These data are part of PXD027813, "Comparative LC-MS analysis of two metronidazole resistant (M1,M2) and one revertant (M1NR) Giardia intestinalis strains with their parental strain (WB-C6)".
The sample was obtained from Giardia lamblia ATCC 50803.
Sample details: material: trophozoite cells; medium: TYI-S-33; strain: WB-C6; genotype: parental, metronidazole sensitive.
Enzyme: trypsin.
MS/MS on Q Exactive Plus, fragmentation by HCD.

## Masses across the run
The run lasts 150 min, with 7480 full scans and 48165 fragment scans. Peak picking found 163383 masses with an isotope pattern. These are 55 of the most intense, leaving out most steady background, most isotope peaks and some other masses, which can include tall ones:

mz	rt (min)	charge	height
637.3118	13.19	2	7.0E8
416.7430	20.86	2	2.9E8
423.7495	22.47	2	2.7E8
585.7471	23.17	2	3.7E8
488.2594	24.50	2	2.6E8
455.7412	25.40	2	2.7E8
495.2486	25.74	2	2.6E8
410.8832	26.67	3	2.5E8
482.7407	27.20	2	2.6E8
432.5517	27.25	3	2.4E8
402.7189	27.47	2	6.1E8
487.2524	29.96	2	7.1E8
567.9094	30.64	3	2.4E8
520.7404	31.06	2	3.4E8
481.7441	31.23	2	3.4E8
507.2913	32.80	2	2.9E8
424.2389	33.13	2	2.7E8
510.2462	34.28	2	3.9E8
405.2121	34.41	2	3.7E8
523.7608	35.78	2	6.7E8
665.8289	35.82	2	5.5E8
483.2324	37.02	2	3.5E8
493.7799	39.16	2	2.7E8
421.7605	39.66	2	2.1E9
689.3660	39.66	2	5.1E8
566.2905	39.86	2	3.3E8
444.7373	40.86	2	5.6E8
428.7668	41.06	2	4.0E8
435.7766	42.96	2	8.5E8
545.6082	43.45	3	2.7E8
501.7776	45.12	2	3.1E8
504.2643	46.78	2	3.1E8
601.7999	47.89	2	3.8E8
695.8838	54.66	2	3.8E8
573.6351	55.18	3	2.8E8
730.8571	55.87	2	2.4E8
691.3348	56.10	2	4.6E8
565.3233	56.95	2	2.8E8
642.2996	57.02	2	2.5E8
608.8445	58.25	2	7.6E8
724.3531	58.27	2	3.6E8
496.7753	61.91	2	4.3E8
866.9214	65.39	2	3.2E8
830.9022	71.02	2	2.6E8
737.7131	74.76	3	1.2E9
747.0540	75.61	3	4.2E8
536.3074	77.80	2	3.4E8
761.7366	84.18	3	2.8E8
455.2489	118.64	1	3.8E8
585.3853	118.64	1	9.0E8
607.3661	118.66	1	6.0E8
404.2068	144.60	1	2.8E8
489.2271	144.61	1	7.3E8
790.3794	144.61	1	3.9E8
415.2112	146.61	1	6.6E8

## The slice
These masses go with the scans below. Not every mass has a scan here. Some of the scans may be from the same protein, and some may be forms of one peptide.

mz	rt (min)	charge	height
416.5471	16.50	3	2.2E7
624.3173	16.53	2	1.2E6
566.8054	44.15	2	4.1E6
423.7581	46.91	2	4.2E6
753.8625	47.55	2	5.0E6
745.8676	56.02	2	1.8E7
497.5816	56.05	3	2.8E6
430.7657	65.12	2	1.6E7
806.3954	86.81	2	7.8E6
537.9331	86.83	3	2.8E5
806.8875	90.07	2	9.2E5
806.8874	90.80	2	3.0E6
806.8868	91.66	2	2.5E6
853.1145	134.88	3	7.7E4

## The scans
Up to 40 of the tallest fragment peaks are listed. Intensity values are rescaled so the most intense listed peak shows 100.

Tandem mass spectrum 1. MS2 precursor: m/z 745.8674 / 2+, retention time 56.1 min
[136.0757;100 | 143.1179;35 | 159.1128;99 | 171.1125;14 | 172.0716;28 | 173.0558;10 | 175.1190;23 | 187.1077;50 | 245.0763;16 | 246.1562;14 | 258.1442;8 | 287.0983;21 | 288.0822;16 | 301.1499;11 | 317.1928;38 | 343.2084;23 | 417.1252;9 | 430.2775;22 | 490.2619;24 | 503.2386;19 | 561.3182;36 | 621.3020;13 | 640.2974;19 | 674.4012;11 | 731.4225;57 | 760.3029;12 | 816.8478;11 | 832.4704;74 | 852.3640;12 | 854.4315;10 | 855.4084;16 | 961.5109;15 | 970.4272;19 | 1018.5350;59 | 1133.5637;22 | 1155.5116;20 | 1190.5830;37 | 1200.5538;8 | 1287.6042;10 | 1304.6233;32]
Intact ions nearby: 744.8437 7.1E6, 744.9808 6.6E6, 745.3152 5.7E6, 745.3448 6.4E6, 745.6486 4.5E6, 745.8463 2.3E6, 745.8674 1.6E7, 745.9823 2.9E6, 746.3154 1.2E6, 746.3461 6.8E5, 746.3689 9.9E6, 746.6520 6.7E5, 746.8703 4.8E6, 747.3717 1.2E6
Suggested sequence: SVNGDGETGLMIAAR
Confidence: 99%
Other possibilities: none
Source protein: Axoneme-associated protein GASP-180 (GL50803_0061565, A0A644EY22)
Identified fragments:
a2 159.1128
internal NG 172.0716
internal GD 173.0558
y1 175.1190
b2 187.1077
y2 246.1562
internal NGD 287.0983
b3 301.1499
y3 317.1928
y4 430.2775
y5 561.3182
y6 674.4012
y7 731.4225
b8 760.3029
y8 832.4704
y9 961.5109
y10 1018.5350
y11 1133.5637
y12 1190.5830
y13-NH3 1287.6042
y13 1304.6233
Probable co-eluting peptide: GIYGQDSFMSQQK, 2+, precursor 744.84. Ions: b2 171.1125, y4 490.2619, y5 621.3020, y7 855.4084, y8 970.4272, y10 1155.5116

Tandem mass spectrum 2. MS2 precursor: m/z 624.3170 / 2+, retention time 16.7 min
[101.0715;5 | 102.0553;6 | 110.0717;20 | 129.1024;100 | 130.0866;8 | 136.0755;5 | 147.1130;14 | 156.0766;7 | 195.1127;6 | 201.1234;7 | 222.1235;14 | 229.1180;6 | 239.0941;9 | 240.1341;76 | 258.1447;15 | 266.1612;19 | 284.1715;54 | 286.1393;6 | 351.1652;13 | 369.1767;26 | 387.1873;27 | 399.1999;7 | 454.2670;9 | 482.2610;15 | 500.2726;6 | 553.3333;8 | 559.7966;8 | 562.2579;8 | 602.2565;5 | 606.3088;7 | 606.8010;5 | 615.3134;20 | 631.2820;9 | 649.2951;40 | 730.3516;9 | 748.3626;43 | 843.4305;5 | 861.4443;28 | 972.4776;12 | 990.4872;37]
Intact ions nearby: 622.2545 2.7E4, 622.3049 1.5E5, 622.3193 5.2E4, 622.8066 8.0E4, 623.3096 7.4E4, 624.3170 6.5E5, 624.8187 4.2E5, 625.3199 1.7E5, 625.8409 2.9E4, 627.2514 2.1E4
Suggested sequence: EKEIVSYDHK
Confidence: 99%
Other possibilities: none
Source protein: Axoneme-associated protein GASP-180 (GL50803_0061565, A0A644EY22)
Identified fragments:
a1 102.0553
H immonium 110.0717
y1-H2O 129.1024
y1-NH3 130.0866
Y immonium 136.0755
y1 147.1130
b2-H2O 240.1341
b2 258.1447
y2-H2O 266.1612
y2 284.1715
b3-H2O 369.1767
b3 387.1873
y3 399.1999
b4-H2O 482.2610
b4 500.2726
y9²⁺ 559.7966
y4 562.2579
p-H2O²⁺ 615.3134
y5-H2O 631.2820
y5 649.2951
y6-H2O 730.3516
y6 748.3626
y7-H2O 843.4305
y7 861.4443
y8-H2O 972.4776
y8 990.4872

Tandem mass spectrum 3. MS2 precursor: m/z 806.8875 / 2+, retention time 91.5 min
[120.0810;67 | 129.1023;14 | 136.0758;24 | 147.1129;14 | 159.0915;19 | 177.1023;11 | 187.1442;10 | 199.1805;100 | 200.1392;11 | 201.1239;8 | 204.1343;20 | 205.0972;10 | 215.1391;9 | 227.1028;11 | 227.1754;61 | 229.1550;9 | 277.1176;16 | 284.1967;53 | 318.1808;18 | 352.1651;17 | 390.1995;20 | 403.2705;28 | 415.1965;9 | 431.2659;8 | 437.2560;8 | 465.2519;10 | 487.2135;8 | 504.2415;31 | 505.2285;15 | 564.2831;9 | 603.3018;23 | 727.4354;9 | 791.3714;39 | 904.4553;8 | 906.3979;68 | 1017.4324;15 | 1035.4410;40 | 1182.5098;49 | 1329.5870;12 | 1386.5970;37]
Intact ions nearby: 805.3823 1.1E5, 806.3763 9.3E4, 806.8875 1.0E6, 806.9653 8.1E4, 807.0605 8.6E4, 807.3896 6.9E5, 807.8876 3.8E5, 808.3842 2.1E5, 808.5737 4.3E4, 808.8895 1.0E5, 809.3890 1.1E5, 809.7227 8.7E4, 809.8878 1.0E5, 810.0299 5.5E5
Suggested sequence: ILGFFEN[Deamidated]GMVNGEGK
Confidence: 99%
Other possibilities: none
Source protein: Axoneme-associated protein GASP-180 (GL50803_0061565, A0A644EY22)
Identified fragments:
F immonium 120.0810
y1-H2O 129.1023
y1 147.1129
internal GF-CO 177.1023
a2 199.1805
y2 204.1343
internal GF 205.0972
b2 227.1754
internal FE 277.1176
b3 284.1967
internal LGF 318.1808
internal GFF 352.1651
y4 390.1995
a4 403.2705
b4 431.2659
internal LGFF 465.2519
y5-NH3 487.2135
y5 504.2415
y8 791.3714
y9 906.3979
y10-H2O 1017.4324
y10 1035.4410
y11 1182.5098
y12 1329.5870
y13 1386.5970

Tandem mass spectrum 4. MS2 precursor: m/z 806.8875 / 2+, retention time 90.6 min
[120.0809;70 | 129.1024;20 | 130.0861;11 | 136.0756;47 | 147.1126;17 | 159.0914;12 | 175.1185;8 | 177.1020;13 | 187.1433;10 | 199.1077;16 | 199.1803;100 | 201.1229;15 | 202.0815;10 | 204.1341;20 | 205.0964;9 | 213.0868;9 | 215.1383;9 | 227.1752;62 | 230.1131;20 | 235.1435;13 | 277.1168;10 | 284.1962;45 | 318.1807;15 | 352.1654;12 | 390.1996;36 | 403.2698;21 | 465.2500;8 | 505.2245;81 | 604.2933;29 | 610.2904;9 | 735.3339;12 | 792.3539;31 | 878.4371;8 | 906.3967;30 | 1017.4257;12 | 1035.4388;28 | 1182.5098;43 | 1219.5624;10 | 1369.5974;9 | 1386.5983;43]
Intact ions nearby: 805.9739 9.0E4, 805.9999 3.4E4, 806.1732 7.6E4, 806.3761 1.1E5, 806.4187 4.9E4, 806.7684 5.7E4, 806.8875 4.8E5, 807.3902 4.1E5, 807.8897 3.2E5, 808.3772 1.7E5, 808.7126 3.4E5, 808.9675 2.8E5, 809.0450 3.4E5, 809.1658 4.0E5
The same precursor as scan 3. A modification may sit on another residue here, which would move the fragments between the two sites. Shared peaks include that scan's b3, y1, y2, y4, y9, y10, y11 and y13.
Suggested sequence: ILGFFENGMVN[Deamidated]GEGK
Confidence: 99%
Other possibilities: none
Source protein: Axoneme-associated protein GASP-180 (GL50803_0061565, A0A644EY22)
Identified fragments:
F immonium 120.0809
y1-H2O 129.1024
y1-NH3 130.0861
y1 147.1126
internal GF-CO 177.1020
a2 199.1803
y2 204.1341
internal GF 205.0964
b2 227.1752
internal FE 277.1168
b3 284.1962
internal LGF 318.1807
internal GFF 352.1654
y4 390.1996
internal LGFF 465.2500
y5 505.2245
y6 604.2933
y7 735.3339
y8 792.3539
b8 878.4371
y9 906.3967
y10-H2O 1017.4257
y10 1035.4388
y11 1182.5098
y13 1386.5983

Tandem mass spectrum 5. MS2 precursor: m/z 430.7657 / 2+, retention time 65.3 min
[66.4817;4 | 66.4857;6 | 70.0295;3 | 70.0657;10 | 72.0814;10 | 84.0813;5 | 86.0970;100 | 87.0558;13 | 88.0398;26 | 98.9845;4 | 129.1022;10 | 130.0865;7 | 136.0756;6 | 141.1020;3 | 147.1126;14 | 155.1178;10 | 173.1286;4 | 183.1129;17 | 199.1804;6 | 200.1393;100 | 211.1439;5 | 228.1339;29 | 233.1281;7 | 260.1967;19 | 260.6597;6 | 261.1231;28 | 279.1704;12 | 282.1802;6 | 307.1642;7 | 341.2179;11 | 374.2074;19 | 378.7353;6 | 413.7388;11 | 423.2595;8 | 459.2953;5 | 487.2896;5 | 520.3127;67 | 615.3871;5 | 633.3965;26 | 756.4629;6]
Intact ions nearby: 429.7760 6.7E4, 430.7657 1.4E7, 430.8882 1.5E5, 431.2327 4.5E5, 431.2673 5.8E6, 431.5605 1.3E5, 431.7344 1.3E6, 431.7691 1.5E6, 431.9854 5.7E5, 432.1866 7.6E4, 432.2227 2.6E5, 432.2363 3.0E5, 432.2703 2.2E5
Suggested sequence: NLLPYIK
Confidence: 50%
Other possibilities: NLLPYLK [50%]
Mass alone cannot separate the I and L versions.
Source protein: Axoneme-associated protein GASP-180 (GL50803_0061565, A0A644EY22)
Identified fragments (top candidate):
P immonium 70.0657
K-NH3 immonium 84.0813
L/I immonium 86.0970
a1 87.0558
y1-H2O 129.1022
y1-NH3 130.0865
Y immonium 136.0756
y1 147.1126
a2 200.1393
internal LP 211.1439
b2 228.1339
internal PY-CO 233.1281
y2 260.1967
y4²⁺ 260.6597
internal PY 261.1231
b3 341.2179
internal LPY 374.2074
y3 423.2595
internal LLPY 487.2896
y4 520.3127
y5 633.3965

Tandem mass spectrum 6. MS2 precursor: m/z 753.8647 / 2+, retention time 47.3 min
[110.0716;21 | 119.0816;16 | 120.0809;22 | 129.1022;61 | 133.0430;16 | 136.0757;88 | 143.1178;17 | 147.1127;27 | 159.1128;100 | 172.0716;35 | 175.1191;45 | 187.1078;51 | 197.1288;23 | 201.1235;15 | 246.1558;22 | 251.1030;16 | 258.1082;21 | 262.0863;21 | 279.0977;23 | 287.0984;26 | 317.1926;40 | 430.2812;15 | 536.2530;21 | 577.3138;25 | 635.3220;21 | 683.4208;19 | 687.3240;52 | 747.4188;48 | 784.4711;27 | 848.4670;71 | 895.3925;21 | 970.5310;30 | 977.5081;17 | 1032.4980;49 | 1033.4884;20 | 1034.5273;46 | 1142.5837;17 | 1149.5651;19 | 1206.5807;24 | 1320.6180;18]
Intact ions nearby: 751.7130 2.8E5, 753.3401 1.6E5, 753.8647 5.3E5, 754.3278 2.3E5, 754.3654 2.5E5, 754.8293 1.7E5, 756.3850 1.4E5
Relative to scan 1, the neutral mass is about 15.99 Da heavier. Recurring here: scan 1's b2, y1, y2, y3 and y4. Moved by the same mass: scan 1's y5 to 577.3138, y7 to 747.4188, y8 to 848.4670, y9 to 977.5081, y10 to 1034.5273.
Suggested sequence: SVNGDGETGLM[Oxidation]IAAR
Confidence: 99%
Other possibilities: none
Source protein: Axoneme-associated protein GASP-180 (GL50803_0061565, A0A644EY22)
Identified fragments:
a2 159.1128
internal NG 172.0716
y1 175.1191
b2 187.1078
y2 246.1558
internal NGD 287.0984
y3 317.1926
y4 430.2812
y5 577.3138
y7-CH4SO 683.4208
y7 747.4188
y8-CH4SO 784.4711
y8 848.4670
y10-CH4SO 970.5310
y9 977.5081
y10 1034.5273
y12-CH4SO 1142.5837
y11 1149.5651
y12 1206.5807
y13 1320.6180

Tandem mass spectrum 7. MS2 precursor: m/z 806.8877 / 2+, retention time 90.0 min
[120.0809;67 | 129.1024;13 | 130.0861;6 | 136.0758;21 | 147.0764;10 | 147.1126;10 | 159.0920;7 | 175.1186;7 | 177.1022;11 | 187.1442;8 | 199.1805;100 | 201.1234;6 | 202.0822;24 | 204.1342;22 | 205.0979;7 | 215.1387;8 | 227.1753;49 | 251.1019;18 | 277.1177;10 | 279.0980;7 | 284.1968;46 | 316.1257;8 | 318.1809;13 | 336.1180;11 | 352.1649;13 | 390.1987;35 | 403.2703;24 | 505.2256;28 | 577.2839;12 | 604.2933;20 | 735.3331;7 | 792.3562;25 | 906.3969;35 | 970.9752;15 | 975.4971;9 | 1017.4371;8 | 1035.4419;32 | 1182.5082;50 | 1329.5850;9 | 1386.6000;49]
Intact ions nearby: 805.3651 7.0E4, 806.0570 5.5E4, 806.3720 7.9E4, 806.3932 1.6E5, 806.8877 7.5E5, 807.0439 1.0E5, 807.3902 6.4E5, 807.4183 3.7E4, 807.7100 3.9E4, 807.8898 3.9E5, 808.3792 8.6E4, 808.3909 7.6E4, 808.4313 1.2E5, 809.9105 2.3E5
Same precursor as scan 3. A modification may sit on another residue here, which would move the fragments between the two sites. Recurring here: scan 3's y1, y2, y4, y9, y10, y11, y12 and y13.
Suggested sequence: ILGFFENGMVN[Deamidated]GEGK
Confidence: 99%
Other possibilities: none
Source protein: Axoneme-associated protein GASP-180 (GL50803_0061565, A0A644EY22)
Identified fragments:
F immonium 120.0809
y1-H2O 129.1024
y1-NH3 130.0861
y1 147.1126
internal GF-CO 177.1022
a2 199.1805
y2 204.1342
internal GF 205.0979
b2 227.1753
internal FE 277.1177
b3 284.1968
internal LGF 318.1809
internal GFF 352.1649
y4 390.1987
y5 505.2256
y6 604.2933
y7 735.3331
y8 792.3562
y9 906.3969
y10-H2O 1017.4371
y10 1035.4419
y11 1182.5082
y12 1329.5850
y13 1386.6000

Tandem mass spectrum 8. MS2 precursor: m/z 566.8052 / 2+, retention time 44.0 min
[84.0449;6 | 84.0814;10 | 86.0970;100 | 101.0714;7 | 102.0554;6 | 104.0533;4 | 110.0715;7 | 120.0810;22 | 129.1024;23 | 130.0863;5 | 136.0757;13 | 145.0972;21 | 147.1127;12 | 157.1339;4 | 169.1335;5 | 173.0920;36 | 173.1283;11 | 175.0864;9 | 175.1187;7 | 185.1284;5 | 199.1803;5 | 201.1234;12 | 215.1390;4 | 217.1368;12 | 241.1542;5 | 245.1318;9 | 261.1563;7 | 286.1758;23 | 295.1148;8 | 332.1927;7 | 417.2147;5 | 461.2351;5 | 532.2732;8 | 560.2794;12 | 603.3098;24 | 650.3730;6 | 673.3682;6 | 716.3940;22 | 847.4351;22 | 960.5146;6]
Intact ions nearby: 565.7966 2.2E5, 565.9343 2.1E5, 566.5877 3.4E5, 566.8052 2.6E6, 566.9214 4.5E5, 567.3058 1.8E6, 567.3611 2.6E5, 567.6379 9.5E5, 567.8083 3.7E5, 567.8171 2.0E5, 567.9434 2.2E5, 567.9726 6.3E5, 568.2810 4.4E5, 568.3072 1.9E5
Suggested sequence: TAIMIAAEANK
Confidence: 99%
Other possibilities: none
Source protein: Axoneme-associated protein GASP-180 (GL50803_0061565, A0A644EY22)
Identified fragments:
E-H2O immonium 84.0449
K-NH3 immonium 84.0814
L/I immonium 86.0970
E immonium 102.0554
M immonium 104.0533
y1-H2O 129.1024
y1-NH3 130.0863
a2 145.0972
y1 147.1127
internal AI-CO 157.1339
b2 173.0920
internal AI 185.1284
internal IM-CO 217.1368
internal IM 245.1318
y2 261.1563
b3 286.1758
y3 332.1927
b4 417.2147
y4 461.2351
y5 532.2732
y6 603.3098
y7 716.3940
y8 847.4351
y9 960.5146

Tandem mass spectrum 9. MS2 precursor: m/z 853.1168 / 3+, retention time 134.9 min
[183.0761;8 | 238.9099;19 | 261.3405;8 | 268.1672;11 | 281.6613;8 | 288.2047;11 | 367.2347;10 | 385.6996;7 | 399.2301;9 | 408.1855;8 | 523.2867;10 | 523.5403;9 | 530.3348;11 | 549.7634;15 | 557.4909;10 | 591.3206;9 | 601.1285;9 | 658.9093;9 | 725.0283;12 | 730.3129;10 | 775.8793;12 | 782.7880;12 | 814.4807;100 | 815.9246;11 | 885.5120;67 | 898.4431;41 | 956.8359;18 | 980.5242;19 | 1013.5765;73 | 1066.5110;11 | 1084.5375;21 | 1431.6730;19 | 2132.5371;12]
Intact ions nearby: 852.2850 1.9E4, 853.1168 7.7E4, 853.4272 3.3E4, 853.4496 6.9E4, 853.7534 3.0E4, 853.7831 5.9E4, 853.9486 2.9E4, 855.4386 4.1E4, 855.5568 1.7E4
Suggested sequence: PAVVSSVEEWFEAIQAGQVELIR
Confidence: 90%
Other possibilities: none
Source protein: Axoneme-associated protein GASP-180 (GL50803_0061565, A0A644EY22)
Identified fragments:
b3 268.1672
y2 288.2047
b4 367.2347
y7-NH3²⁺ 399.2301
b6-H2O 523.2867
y4 530.3348
y7 814.4807
y8 885.5120
b9 898.4431
y9 1013.5765
b10-H2O 1066.5110
b10 1084.5375
b13 1431.6730

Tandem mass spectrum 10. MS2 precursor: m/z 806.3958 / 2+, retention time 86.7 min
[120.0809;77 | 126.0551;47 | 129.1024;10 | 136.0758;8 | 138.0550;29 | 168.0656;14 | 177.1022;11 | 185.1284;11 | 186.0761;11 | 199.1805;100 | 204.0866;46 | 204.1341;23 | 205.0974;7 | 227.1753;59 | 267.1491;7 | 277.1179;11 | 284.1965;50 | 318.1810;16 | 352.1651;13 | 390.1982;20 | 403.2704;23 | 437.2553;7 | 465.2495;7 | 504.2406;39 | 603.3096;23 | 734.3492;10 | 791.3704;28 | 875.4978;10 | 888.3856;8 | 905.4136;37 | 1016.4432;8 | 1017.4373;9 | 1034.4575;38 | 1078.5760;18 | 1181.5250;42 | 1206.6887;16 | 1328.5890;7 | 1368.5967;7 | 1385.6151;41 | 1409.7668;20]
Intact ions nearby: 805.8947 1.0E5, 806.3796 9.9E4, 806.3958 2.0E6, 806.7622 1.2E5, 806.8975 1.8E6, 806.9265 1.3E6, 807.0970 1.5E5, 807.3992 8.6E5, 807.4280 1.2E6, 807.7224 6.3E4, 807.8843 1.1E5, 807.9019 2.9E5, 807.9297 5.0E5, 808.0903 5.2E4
Against scan 3, this peptide measures about 0.98 Da lighter. The peaks in common include that scan's b2, b3, y2, y4, y5 and y8. Shifted by that mass: that scan's y9 to 905.4136, y10 to 1034.4575, y11 to 1181.5250, y12 to 1328.5890, y13 to 1385.6151.
Suggested sequence: ILGFFENGMVNGEGK
Confidence: 99%
Other possibilities: none
Source protein: Axoneme-associated protein GASP-180 (GL50803_0061565, A0A644EY22)
Identified fragments:
F immonium 120.0809
y1-H2O 129.1024
internal GF-CO 177.1022
a2 199.1805
y2 204.1341
internal GF 205.0974
b2 227.1753
internal FE 277.1179
b3 284.1965
internal LGF 318.1810
internal GFF 352.1651
y4 390.1982
internal LGFF 465.2495
y5 504.2406
y6 603.3096
y7 734.3492
y8 791.3704
y9-NH3 888.3856
y9 905.4136
y10-H2O 1016.4432
y10-NH3 1017.4373
y10 1034.4575
y11 1181.5250
y12 1328.5890
y13-NH3 1368.5967
y13 1385.6151

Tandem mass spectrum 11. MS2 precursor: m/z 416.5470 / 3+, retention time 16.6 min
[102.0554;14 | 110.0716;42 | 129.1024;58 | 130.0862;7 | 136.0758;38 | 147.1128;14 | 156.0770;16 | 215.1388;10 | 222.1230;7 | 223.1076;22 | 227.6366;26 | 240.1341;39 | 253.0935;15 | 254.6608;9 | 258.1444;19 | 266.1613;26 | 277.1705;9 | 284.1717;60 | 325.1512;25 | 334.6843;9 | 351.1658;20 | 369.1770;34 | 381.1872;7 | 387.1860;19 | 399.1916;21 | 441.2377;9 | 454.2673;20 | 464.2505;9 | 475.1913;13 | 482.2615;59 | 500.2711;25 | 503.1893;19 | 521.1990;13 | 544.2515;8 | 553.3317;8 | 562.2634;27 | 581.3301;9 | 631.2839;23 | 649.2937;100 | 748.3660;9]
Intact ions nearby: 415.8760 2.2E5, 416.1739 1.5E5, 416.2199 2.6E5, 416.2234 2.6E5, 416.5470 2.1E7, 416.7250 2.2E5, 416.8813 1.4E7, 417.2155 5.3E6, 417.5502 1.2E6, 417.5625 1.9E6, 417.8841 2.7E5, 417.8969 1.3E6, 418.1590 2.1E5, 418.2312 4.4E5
Same neutral mass as scan 2, at another charge and at about the same time. Recurring here: that scan's b2, b3, b4, y1, y2, y4, y5 and y6.
Suggested sequence: EKEIVSYDHK
Confidence: 99%
Other possibilities: none
Source protein: Axoneme-associated protein GASP-180 (GL50803_0061565, A0A644EY22)
Identified fragments:
a1 102.0554
H immonium 110.0716
y1-H2O 129.1024
y1-NH3 130.0862
Y immonium 136.0758
y1 147.1128
b2-H2O 240.1341
internal DH 253.0935
b2 258.1444
y2-H2O 266.1613
y2 284.1717
y5²⁺ 325.1512
b6-H2O²⁺ 334.6843
b3-H2O 369.1770
y3-H2O 381.1872
b3 387.1860
b4-H2O 482.2615
b4 500.2711
internal SYDH 503.1893
y4-H2O 544.2515
y4 562.2634
b5-H2O 581.3301
y5-H2O 631.2839
y5 649.2937
y6 748.3660

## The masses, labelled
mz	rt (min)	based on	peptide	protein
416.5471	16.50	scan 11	EKEIVSYDHK	Axoneme-associated protein GASP-180 (A0A644EY22)
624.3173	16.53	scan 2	EKEIVSYDHK	Axoneme-associated protein GASP-180 (A0A644EY22)
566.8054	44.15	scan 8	TAIMIAAEANK	Axoneme-associated protein GASP-180 (A0A644EY22)
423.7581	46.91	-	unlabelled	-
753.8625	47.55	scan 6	SVNGDGETGLM[Oxidation]IAAR	Axoneme-associated protein GASP-180 (A0A644EY22)
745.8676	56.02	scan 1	SVNGDGETGLMIAAR	Axoneme-associated protein GASP-180 (A0A644EY22)
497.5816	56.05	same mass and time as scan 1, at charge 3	SVNGDGETGLMIAAR	Axoneme-associated protein GASP-180 (A0A644EY22)
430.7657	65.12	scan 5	NLLPYIK (I or L uncertain)	Axoneme-associated protein GASP-180 (A0A644EY22)
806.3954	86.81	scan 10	ILGFFENGMVNGEGK	Axoneme-associated protein GASP-180 (A0A644EY22)
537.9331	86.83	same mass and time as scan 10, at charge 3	ILGFFENGMVNGEGK	Axoneme-associated protein GASP-180 (A0A644EY22)
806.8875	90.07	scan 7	ILGFFENGMVN[Deamidated]GEGK	Axoneme-associated protein GASP-180 (A0A644EY22)
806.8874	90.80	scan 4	ILGFFENGMVN[Deamidated]GEGK	Axoneme-associated protein GASP-180 (A0A644EY22)
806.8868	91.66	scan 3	ILGFFEN[Deamidated]GMVNGEGK	Axoneme-associated protein GASP-180 (A0A644EY22)
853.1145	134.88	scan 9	PAVVSSVEEWFEAIQAGQVELIR	Axoneme-associated protein GASP-180 (A0A644EY22)

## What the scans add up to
- Scans 1, 2, 3, 4, 5, 6, 7, 8, 9, 10 and 11: 6 peptides of Axoneme-associated protein GASP-180 (GL50803_0061565, A0A644EY22). These scans cover residues 2-24, 33-47, 56-81, 119-125 and 155-164 of its 1627 residues.